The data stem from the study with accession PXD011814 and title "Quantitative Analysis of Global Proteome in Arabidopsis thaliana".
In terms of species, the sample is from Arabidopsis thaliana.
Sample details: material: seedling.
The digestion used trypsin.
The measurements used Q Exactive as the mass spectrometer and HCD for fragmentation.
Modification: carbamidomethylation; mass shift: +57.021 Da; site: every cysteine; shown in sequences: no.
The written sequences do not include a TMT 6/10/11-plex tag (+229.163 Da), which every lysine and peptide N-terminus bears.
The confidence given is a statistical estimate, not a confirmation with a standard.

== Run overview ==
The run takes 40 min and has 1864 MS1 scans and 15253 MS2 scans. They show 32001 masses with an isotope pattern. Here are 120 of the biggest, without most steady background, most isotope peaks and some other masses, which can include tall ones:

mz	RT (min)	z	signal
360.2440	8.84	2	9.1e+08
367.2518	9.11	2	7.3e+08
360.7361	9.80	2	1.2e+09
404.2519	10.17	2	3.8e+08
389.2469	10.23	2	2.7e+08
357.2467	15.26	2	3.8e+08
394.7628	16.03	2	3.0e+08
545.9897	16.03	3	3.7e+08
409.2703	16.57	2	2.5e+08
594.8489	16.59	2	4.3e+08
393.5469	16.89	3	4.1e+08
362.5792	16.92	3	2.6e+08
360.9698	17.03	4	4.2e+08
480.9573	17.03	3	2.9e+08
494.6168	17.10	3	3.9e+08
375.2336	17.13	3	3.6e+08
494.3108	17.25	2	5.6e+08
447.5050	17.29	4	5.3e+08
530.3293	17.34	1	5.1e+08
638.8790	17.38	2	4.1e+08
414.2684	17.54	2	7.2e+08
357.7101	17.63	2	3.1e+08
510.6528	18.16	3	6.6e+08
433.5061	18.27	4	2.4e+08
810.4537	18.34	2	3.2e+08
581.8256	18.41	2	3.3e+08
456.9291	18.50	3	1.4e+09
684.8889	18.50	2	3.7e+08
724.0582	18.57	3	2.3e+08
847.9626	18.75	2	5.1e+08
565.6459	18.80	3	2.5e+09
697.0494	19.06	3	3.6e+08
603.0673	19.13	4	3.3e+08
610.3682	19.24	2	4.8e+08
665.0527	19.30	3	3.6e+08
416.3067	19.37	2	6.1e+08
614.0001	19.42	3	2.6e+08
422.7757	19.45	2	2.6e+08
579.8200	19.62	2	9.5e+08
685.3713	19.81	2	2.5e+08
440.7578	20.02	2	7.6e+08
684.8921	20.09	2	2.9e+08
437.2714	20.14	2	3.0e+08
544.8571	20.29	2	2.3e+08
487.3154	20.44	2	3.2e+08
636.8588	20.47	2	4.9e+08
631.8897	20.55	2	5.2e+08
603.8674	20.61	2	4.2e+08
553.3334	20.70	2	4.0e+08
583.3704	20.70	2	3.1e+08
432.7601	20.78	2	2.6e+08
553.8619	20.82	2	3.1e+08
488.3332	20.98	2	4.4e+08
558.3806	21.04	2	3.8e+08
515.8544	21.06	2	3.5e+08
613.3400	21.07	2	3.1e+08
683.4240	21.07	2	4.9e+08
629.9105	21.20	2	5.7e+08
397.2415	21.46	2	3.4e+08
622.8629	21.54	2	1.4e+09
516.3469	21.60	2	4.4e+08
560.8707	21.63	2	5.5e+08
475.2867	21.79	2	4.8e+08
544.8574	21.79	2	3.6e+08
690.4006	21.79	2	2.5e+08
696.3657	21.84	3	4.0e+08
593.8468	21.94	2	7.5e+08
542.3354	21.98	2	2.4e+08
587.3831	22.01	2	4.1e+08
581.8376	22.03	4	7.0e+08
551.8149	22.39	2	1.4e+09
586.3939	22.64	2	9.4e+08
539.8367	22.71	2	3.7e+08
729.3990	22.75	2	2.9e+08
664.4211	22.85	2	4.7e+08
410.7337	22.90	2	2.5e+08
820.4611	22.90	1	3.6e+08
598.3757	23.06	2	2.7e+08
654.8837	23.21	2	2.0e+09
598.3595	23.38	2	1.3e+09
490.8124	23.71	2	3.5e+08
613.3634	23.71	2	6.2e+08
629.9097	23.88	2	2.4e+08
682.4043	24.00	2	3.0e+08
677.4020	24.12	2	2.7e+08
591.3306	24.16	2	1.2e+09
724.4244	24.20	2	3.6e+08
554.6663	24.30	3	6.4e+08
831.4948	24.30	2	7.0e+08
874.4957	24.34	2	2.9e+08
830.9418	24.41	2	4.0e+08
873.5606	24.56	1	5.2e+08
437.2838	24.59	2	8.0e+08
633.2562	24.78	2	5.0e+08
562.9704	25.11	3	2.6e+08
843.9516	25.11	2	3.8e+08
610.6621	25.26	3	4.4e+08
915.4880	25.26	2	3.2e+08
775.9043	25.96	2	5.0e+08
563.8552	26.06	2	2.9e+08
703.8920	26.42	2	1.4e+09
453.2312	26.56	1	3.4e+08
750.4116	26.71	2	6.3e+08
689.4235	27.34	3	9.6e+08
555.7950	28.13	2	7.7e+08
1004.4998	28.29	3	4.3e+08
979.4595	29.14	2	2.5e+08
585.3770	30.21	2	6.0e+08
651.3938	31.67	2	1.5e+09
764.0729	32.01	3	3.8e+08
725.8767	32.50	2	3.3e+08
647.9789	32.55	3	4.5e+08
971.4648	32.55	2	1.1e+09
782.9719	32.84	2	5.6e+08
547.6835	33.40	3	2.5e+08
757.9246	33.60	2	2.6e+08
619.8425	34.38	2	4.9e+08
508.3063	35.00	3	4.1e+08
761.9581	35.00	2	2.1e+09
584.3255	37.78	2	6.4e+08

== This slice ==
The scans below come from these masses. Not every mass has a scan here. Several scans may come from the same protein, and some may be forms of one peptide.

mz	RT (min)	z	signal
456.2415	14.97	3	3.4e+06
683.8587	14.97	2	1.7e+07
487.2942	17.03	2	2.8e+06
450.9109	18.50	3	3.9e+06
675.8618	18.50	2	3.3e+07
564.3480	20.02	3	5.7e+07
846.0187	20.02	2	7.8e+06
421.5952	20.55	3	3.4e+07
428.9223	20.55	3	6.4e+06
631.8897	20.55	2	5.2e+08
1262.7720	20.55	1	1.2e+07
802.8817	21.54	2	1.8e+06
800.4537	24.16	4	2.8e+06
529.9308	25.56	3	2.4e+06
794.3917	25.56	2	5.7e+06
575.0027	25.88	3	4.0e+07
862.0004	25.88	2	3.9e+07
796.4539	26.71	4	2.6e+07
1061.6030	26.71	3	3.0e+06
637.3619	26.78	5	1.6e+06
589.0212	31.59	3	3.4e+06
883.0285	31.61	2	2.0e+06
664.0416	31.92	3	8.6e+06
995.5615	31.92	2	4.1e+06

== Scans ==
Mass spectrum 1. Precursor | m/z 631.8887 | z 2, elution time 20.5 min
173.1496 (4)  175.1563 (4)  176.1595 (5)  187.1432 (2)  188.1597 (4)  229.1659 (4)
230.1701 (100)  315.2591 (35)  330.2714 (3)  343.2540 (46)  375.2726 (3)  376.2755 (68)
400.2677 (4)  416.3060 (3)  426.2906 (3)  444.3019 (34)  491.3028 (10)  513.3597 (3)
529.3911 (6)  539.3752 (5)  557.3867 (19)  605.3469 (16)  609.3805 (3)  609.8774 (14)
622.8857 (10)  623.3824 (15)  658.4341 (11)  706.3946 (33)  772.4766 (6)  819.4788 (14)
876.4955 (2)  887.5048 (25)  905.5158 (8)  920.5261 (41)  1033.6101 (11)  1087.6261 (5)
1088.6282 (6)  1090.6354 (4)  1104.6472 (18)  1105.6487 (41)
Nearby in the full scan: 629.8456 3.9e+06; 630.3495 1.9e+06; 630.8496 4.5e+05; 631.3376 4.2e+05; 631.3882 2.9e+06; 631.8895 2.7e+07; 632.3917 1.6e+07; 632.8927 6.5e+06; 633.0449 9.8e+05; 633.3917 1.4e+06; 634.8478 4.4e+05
Candidate sequences:
* ITITNDK (0.99)
From: Heat shock 70 kDa protein 1 (HSP70-1, P22953) (or a close relative)
Peak labels:
y1 376.2755
y2 491.3028
y3 605.3469
y4 706.3946
y5 819.4788
y6 920.5261
b1 343.2540
b2 444.3019
b3 557.3867
b4 658.4341
b5 772.4766
b6 887.5048
b2-H2O 426.2906
b3-H2O 539.3752
a1 315.2591
a2 416.3060
a3 529.3911
precursor-H2O++ 622.8857
precursor-NH3++ 623.3824
whole tag 230.1701

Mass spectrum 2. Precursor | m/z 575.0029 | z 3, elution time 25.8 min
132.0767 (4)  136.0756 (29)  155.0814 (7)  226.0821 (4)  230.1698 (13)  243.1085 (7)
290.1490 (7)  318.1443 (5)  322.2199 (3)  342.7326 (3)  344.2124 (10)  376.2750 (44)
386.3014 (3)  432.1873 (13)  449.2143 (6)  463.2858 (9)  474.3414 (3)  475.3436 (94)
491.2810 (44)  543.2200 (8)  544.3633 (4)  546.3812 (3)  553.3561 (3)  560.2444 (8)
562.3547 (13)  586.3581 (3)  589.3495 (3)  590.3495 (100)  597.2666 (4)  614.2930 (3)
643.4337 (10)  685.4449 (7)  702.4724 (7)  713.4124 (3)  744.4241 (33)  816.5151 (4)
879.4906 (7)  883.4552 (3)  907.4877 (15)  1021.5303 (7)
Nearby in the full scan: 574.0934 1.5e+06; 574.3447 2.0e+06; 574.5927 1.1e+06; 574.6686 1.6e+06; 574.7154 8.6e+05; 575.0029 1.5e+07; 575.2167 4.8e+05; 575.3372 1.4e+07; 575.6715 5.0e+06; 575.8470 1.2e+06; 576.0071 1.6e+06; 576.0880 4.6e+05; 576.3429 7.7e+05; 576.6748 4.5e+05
Candidate sequences:
* NFVPGYNQVVK (0.99)
From: Formate dehydrogenase, chloroplastic/mitochondrial (FDH1, Q9S7E4)
Peak labels:
y1 376.2750
y2 475.3436
y4 702.4724
y5 816.5151
b1 344.2124
b2 491.2810
b3 590.3495
b5 744.4241
b6 907.4877
b7 1021.5303
y4-NH3 685.4449
a2 463.2858
a3 562.3547
a6 879.4906
int(PG) 155.0814
int(NQ) 243.1085
int(PGY) 318.1443
int(PGYN) 432.1873
int(PGYNQ) 560.2444
Y immonium 136.0756
whole tag 230.1698

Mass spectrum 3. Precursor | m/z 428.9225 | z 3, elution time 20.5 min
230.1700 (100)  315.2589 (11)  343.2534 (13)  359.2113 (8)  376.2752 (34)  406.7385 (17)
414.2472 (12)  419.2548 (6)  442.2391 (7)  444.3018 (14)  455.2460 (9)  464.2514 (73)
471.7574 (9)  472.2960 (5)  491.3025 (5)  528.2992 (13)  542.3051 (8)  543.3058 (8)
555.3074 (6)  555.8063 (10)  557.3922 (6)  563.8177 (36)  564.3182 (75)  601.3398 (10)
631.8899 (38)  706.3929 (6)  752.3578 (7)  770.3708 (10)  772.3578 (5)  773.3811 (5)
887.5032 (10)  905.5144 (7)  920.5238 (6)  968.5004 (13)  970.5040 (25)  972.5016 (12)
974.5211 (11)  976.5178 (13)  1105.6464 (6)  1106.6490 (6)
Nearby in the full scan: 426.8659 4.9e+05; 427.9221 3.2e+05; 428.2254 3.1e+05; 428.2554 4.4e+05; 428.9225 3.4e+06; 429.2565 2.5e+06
Candidate sequences: no reliable match

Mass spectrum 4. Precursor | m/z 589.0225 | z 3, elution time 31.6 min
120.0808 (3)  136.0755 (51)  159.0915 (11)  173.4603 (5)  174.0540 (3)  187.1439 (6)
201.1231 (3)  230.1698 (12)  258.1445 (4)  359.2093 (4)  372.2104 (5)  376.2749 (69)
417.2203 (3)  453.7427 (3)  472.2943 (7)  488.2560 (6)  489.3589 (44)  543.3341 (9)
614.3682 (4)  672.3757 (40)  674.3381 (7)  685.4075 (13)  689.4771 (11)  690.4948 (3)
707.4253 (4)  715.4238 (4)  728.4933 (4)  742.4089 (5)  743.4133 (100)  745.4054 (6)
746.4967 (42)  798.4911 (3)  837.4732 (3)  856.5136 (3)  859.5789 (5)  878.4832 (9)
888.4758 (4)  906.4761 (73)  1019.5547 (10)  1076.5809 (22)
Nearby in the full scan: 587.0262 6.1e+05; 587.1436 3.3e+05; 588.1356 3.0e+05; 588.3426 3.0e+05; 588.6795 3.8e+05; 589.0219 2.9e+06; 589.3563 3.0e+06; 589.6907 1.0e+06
Candidate sequences:
* EIAEAYLGVTIK (0.99)
From: Heat shock 70 kDa protein 1 (HSP70-1, P22953)
Peak labels:
y1 376.2749
y2 489.3589
y4 689.4771
y5 746.4967
y6 859.5789
b1 359.2093
b2 472.2943
b3 543.3341
b4 672.3757
b5 743.4133
b6 906.4761
b7 1019.5547
b8 1076.5809
a6 878.4832
int(VT) 201.1231
int(GVT) 258.1445
Y immonium 136.0755
whole tag 230.1698

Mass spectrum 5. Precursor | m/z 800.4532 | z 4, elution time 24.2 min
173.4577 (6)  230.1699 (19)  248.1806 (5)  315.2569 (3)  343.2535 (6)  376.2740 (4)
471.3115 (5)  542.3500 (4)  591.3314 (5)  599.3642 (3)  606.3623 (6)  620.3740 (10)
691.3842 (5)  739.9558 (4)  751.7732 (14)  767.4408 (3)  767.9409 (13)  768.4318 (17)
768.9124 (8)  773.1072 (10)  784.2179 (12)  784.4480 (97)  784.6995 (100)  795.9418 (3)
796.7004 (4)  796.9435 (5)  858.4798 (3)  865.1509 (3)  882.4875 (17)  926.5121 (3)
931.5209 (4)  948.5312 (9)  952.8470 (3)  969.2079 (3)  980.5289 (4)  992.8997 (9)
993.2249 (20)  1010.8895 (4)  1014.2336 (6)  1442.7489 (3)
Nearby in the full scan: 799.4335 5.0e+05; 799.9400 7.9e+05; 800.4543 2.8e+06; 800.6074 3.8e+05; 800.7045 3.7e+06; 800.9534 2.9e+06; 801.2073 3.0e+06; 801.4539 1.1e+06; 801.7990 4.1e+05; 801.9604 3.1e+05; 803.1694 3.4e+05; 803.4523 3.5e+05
Candidate sequences:
* IQAGPADKPM[+15.9949]IYVEYKGEEK (0.99)
From: Heat shock 70 kDa protein 1 (HSP70-1, P22953)
Peak labels:
y1 376.2740
y4 691.3842
y6++ 606.3623
y10++ 858.4798
y12++ 980.5289
y13+++ 773.1072
y19+++ 952.8470
b1 343.2535
b2 471.3115
b3 542.3500
b4 599.3642
b7 882.4875
b8++ 620.3740
y12-CH4SO++ 948.5312
a1 315.2569
precursor-CH4SO++++ 784.4480
precursor-H2O++++ 795.9418
whole tag 230.1699
precursor-CH4SO++++ isotope 784.6995

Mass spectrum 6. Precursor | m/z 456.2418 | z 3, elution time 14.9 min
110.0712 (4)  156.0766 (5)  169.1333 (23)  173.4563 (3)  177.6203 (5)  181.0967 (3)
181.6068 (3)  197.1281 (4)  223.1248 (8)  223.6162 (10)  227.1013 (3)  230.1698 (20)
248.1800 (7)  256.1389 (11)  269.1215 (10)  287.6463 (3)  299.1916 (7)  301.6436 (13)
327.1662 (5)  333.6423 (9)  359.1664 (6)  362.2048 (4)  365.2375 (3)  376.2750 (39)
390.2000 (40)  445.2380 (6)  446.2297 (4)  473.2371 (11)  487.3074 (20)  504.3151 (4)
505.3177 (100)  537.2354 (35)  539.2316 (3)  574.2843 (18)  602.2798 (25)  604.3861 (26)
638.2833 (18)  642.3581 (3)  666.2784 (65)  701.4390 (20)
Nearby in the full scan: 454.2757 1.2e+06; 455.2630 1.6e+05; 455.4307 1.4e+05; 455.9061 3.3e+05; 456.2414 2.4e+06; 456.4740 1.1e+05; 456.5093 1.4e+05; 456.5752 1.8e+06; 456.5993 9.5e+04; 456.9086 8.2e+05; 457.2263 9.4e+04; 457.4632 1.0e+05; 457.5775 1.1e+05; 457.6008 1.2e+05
Candidate sequences:
* CM[+15.9949]EPVEK (0.99)
From: Heat shock 70 kDa protein 1 (HSP70-1, P22953) (or a close relative)
Peak labels:
y1 376.2750
y2 505.3177
y3 604.3861
y4 701.4390
b1 390.2000
b2 537.2354
b3 666.2784
y2-H2O 487.3074
b2-CH4SO 473.2371
b3-CH4SO 602.2798
a1 362.2048
a3 638.2833
int(PV-CO) 169.1333
int(PV) 197.1281
int(EP) 227.1013
whole tag 230.1698

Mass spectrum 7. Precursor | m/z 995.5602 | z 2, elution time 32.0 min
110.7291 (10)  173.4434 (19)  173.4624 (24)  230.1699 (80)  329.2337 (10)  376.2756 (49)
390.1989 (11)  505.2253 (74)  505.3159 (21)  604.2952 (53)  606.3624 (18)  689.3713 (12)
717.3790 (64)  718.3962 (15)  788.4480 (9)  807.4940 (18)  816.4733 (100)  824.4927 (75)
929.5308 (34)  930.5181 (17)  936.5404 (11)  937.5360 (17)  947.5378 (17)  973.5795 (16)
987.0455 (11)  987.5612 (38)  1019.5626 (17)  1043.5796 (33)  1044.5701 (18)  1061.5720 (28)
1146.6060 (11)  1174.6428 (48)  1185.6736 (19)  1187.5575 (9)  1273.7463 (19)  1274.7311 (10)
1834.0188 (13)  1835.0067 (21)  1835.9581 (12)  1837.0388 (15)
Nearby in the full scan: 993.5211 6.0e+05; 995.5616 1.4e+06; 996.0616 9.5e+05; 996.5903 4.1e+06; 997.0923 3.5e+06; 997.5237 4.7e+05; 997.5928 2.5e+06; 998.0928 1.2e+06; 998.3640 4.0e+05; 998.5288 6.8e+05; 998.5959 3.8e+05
Candidate sequences:
* CDVIVINMPLTEK (0.99)
From: Formate dehydrogenase, chloroplastic/mitochondrial (FDH1, Q9S7E4)
Peak labels:
y1 376.2756
y2 505.3159
y3 606.3624
y6 947.5378
y7 1061.5720
y9 1273.7463
b1 390.1989
b2 505.2253
b3 604.2952
b4 717.3790
b6 929.5308
b7 1043.5796
y6-NH3 930.5181
y7-NH3 1044.5701
precursor-NH3++ 987.0455
whole tag 230.1699

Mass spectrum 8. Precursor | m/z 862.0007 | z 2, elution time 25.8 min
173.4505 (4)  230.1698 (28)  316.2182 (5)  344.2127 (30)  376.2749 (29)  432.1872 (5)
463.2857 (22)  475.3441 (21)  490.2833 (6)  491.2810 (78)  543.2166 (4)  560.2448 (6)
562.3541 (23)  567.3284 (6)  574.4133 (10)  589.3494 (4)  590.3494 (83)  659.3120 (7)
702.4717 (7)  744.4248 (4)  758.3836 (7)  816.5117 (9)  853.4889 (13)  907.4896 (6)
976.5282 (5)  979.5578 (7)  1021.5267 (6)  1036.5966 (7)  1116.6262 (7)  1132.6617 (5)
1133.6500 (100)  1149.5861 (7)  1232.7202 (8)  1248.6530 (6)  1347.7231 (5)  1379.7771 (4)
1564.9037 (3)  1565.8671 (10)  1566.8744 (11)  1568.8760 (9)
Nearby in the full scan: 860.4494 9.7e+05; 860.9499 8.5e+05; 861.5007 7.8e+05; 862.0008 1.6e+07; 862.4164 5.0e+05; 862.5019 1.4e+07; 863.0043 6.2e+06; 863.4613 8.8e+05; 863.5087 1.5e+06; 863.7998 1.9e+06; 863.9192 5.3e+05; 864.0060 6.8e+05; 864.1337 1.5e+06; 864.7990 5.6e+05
The same neutral mass as scan 2, in a different charge state and at about the same time. Shared peaks include that scan's b3, b5, b6, b7, y1, y2, y4 and y5.
Candidate sequences:
* NFVPGYNQVVK (0.99)
From: Formate dehydrogenase, chloroplastic/mitochondrial (FDH1, Q9S7E4)
Peak labels:
y1 376.2749
y2 475.3441
y3 574.4133
y4 702.4717
y5 816.5117
y7 1036.5966
y8 1133.6500
y8++ 567.3284
y9 1232.7202
y10 1379.7771
b1 344.2127
b2 491.2810
b3 590.3494
b5 744.4248
b6 907.4896
b7 1021.5267
b8 1149.5861
b9 1248.6530
b10 1347.7231
y8-NH3 1116.6262
a1 316.2182
a2 463.2857
a3 562.3541
precursor-NH3++ 853.4889
int(PGYN) 432.1872
int(PGYNQ) 560.2448
int(PGYNQV) 659.3120
whole tag 230.1698

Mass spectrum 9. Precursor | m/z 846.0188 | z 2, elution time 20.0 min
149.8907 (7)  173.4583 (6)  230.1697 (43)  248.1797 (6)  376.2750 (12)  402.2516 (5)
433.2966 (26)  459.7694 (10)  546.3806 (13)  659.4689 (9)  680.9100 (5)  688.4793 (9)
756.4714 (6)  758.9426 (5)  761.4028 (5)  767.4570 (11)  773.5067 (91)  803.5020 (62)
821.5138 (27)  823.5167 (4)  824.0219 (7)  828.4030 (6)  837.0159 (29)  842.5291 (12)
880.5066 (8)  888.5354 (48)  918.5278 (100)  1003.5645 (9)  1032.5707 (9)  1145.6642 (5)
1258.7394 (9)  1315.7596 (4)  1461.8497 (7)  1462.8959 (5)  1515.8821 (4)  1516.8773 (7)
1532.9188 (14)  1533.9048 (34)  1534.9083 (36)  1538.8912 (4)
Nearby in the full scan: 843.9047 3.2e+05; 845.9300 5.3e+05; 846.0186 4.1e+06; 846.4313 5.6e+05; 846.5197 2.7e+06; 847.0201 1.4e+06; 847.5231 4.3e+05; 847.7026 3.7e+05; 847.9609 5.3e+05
Candidate sequences:
* TKDN[+0.9840]NLLGK (0.99)
From: Heat shock 70 kDa protein 1 (HSP70-1, P22953) (or a close relative)
Peak labels:
y1 376.2750
y2 433.2966
y3 546.3806
y4 659.4689
y5 773.5067
y6 888.5354
y7 1003.5645
y8++ 680.9100
b2 688.4793
b3 803.5020
b4 918.5278
b4++ 459.7694
b5 1032.5707
b6 1145.6642
b7 1258.7394
b8 1315.7596
precursor-H2O++ 837.0159
whole tag 230.1697

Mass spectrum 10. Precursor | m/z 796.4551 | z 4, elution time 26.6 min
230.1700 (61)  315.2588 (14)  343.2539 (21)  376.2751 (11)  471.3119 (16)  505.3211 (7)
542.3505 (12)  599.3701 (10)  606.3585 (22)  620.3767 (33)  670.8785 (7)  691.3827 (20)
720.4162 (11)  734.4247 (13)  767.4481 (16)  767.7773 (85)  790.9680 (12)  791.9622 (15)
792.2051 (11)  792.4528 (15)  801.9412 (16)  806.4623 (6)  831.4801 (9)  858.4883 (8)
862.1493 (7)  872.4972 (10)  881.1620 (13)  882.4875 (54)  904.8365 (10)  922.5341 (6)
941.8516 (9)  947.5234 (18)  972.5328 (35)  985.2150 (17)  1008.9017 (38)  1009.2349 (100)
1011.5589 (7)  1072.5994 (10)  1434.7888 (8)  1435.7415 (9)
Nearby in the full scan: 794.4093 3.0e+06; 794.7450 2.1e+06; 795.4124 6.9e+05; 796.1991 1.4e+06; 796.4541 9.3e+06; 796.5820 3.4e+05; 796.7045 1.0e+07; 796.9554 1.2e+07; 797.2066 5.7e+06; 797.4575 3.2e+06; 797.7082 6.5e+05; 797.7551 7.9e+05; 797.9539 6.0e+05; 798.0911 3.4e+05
Compared with scan 5, this peptide measures about 15.99 Da lighter. Recurring here: that scan's b3, b4, b7, b8++, y1, y4, y6++ and y10++. Shifted by that mass, divided by the ion's charge: scan 5's y12++ to 972.5328, y13+++ to 767.7773, y19+++ to 947.5234.
Candidate sequences:
* IQAGPADKPMIYVEYKGEEK (0.99)
From: Heat shock 70 kDa protein 1 (HSP70-1, P22953)
Peak labels:
y1 376.2751
y2 505.3211
y4 691.3827
y6++ 606.3585
y7++ 670.8785
y8++ 720.4162
y9++ 801.9412
y10++ 858.4883
y12++ 972.5328
y13+++ 767.7773
y16+++ 862.1493
y17+++ 881.1620
y18+++ 904.8365
y19+++ 947.5234
b1 343.2539
b2 471.3119
b3 542.3505
b4 599.3701
b7 882.4875
b8++ 620.3767
b10++ 734.4247
b11++ 790.9680
b12++ 872.4972
b16+++ 831.4801
a1 315.2588
precursor-H2O++++ 791.9622
precursor-NH3++++ 792.2051
whole tag 230.1700
precursor-NH3++++ isotope 792.4528

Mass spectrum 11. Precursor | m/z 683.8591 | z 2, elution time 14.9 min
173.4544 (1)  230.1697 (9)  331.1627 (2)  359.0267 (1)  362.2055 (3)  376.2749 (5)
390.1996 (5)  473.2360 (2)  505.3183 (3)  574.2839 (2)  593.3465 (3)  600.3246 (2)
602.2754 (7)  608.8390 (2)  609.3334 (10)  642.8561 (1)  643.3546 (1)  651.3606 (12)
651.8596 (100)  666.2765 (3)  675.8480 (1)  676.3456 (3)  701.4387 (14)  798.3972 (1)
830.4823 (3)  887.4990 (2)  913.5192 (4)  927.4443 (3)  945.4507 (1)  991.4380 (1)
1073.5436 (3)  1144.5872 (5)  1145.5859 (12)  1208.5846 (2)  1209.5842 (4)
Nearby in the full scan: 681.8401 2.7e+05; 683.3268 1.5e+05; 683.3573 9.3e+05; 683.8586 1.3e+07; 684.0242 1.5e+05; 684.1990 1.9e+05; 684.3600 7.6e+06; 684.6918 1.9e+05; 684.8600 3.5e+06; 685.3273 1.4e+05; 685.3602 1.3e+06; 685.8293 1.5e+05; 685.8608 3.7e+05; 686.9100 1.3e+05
The same neutral mass as scan 6, in a different charge state and at about the same time. Shared peaks include that scan's b1, b3, y1, y2 and y4.
Candidate sequences:
* CM[+15.9949]EPVEK (0.99)
From: Heat shock 70 kDa protein 1 (HSP70-1, P22953) (or a close relative)
Peak labels:
y1 376.2749
y2 505.3183
y4 701.4387
y5 830.4823
b1 390.1996
b3 666.2765
b6 991.4380
y6-CH4SO 913.5192
b2-CH4SO 473.2360
b3-CH4SO 602.2754
b5-CH4SO 798.3972
b6-CH4SO 927.4443
a1 362.2055
precursor-CH4SO++ 651.8596
whole tag 230.1697

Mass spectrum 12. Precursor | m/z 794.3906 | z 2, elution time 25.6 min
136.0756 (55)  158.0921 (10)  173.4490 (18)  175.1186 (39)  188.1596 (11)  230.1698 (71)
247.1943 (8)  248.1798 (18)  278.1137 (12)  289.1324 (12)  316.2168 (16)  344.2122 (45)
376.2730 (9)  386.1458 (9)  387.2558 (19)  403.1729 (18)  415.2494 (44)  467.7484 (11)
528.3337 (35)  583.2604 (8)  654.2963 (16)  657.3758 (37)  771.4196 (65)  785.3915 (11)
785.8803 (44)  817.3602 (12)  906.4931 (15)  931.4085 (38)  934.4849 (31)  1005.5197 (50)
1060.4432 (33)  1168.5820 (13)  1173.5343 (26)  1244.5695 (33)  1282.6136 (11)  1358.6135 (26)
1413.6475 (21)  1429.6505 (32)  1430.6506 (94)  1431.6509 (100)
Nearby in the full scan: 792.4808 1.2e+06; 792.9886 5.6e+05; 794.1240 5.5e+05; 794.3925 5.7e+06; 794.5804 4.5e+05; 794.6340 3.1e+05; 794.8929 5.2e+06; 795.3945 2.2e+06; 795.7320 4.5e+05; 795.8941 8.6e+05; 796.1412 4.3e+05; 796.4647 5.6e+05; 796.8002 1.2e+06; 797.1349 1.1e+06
Candidate sequences:
* NALENYAYNMR (0.99)
From: Heat shock 70 kDa protein 1 (HSP70-1, P22953) (or a close relative)
Peak labels:
y1 175.1186
y4 583.2604
y5 654.2963
y6 817.3602
y7 931.4085
y8 1060.4432
y9 1173.5343
y10 1244.5695
b1 344.2122
b2 415.2494
b3 528.3337
b4 657.3758
b5 771.4196
b6 934.4849
b7 1005.5197
b8 1168.5820
b9 1282.6136
y1-NH3 158.0921
y2-NH3 289.1324
y3-NH3 403.1729
a1 316.2168
a2 387.2558
precursor-H2O++ 785.3915
precursor-NH3++ 785.8803
int(NY) 278.1137
Y immonium 136.0756
whole tag 230.1698

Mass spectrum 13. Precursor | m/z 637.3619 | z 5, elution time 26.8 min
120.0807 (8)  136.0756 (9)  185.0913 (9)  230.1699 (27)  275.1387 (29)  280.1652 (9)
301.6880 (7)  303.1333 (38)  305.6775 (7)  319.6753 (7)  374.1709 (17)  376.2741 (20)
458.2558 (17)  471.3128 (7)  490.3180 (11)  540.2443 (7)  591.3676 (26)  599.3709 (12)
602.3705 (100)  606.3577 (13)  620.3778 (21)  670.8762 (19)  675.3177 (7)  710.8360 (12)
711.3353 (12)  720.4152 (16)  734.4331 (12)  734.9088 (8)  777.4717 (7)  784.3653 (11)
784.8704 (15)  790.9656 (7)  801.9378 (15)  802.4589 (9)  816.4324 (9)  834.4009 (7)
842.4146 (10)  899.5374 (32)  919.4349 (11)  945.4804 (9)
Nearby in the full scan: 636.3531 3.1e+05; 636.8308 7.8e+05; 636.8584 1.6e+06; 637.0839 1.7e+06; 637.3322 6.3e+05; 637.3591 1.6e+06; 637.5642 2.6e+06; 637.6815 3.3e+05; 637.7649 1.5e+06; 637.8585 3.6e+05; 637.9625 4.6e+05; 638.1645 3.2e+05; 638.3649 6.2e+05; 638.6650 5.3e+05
Same neutral mass as scan 10, in a different charge state and at about the same time. Shared peaks include scan 10's b8++, b10++, b11++, y1, y6++, y7++, y8++ and y9++.
Candidate sequences:
* IQAGPADKPMIYVEYKGEEK (0.90)
From: Heat shock 70 kDa protein 1 (HSP70-1, P22953)
Peak labels:
y1 376.2741
y6++ 606.3577
y7++ 670.8762
y8++ 720.4152
y9++ 801.9378
b2 471.3128
b4 599.3709
b8++ 620.3778
b10++ 734.4331
b11++ 790.9656
Y immonium 136.0756
whole tag 230.1699

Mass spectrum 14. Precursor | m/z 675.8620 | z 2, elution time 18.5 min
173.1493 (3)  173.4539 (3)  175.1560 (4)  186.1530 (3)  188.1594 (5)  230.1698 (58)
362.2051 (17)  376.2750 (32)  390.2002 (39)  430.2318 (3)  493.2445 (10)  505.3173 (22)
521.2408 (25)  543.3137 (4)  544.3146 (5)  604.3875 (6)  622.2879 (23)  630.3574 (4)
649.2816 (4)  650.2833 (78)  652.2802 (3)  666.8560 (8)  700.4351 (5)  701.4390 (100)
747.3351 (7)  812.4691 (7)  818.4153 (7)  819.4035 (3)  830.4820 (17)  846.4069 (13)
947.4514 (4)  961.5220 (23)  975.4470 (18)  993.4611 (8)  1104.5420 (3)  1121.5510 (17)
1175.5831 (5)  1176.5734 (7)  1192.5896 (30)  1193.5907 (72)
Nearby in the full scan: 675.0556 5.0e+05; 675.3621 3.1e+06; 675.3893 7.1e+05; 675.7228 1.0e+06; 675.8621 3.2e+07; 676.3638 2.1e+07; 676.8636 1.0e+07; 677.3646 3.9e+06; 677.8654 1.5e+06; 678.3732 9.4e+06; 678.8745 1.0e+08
Against scan 6, this peptide measures about 15.99 Da lighter. Recurring here: that scan's b1, y1, y2, y3 and y4. Shifted by that mass: that scan's b2 to 521.2408, b3 to 650.2833.
Candidate sequences:
* CMEPVEK (0.99)
From: Heat shock 70 kDa protein 1 (HSP70-1, P22953) (or a close relative)
Peak labels:
y1 376.2750
y2 505.3173
y3 604.3875
y4 701.4390
y5 830.4820
y6 961.5220
b1 390.2002
b2 521.2408
b3 650.2833
b4 747.3351
b5 846.4069
b6 975.4470
y5-H2O 812.4691
a1 362.2051
a2 493.2445
a3 622.2879
a5 818.4153
a6 947.4514
precursor-H2O++ 666.8560
whole tag 230.1698

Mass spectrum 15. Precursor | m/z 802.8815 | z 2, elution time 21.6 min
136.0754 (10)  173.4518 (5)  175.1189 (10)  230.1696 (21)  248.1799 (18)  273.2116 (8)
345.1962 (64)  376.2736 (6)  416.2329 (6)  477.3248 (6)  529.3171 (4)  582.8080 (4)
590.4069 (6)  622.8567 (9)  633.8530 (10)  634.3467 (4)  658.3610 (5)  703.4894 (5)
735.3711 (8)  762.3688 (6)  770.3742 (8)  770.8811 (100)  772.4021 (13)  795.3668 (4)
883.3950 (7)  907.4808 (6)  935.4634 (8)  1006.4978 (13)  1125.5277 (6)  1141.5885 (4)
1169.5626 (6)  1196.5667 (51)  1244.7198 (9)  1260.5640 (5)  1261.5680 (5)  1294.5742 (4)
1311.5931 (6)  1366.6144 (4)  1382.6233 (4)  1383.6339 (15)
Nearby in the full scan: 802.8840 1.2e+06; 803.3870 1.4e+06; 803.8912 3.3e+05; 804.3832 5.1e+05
Candidate sequences:
* N[+0.9840]ALENYAYNM[+15.9949]R (0.99)
From: Heat shock 70 kDa protein 1 (HSP70-1, P22953) (or a close relative)
Peak labels:
y1 175.1189
y10 1260.5640
b1 345.1962
b2 416.2329
b3 529.3171
b4 658.3610
b5 772.4021
b6 935.4634
b7 1006.4978
b8 1169.5626
y9-CH4SO 1125.5277
y10-CH4SO 1196.5667
precursor-CH4SO++ 770.8811
Y immonium 136.0754
whole tag 230.1696
y10 isotope 1261.5680

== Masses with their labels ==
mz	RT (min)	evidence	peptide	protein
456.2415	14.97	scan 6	CM[+15.9949]EPVEK	HSP70-1 (or a close relative)
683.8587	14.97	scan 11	CM[+15.9949]EPVEK	HSP70-1 (or a close relative)
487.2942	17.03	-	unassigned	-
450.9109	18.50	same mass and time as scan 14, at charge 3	CMEPVEK	HSP70-1 (or a close relative)
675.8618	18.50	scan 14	CMEPVEK	HSP70-1 (or a close relative)
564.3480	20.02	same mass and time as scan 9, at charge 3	TKDN[+0.9840]NLLGK	HSP70-1 (or a close relative)
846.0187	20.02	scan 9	TKDN[+0.9840]NLLGK	HSP70-1 (or a close relative)
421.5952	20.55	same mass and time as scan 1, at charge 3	ITITNDK	HSP70-1 (or a close relative)
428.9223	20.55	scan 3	unassigned	-
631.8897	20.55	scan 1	ITITNDK	HSP70-1 (or a close relative)
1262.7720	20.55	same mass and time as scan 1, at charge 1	ITITNDK	HSP70-1 (or a close relative)
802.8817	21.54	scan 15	N[+0.9840]ALENYAYNM[+15.9949]R	HSP70-1 (or a close relative)
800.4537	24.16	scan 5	IQAGPADKPM[+15.9949]IYVEYKGEEK	HSP70-1
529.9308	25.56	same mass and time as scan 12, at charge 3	NALENYAYNMR	HSP70-1 (or a close relative)
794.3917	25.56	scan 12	NALENYAYNMR	HSP70-1 (or a close relative)
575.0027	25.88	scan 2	NFVPGYNQVVK	FDH1
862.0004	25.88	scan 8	NFVPGYNQVVK	FDH1
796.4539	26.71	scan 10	IQAGPADKPMIYVEYKGEEK	HSP70-1
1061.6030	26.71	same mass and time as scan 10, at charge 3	IQAGPADKPMIYVEYKGEEK	HSP70-1
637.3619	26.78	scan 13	IQAGPADKPMIYVEYKGEEK	HSP70-1
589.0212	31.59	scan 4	EIAEAYLGVTIK	HSP70-1
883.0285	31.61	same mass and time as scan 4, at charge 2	EIAEAYLGVTIK	HSP70-1
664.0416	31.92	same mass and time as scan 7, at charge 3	CDVIVINMPLTEK	FDH1
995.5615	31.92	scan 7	CDVIVINMPLTEK	FDH1

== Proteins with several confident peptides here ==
- Scans 1, 4, 5, 6, 9, 10, 11, 12, 13, 14 and 15: 6 peptides of Heat shock 70 kDa protein 1 (HSP70-1, P22953). These scans cover residues 97-116, 133-144, 319-325, 456-464, 507-513 and 546-556 of its 651 residues. 4 of the peptides could also come from a close relative.
- Scans 2, 7 and 8: 2 peptides of Formate dehydrogenase, chloroplastic/mitochondrial (FDH1, Q9S7E4). These scans cover residues 170-180 and 254-266 of its 384 residues.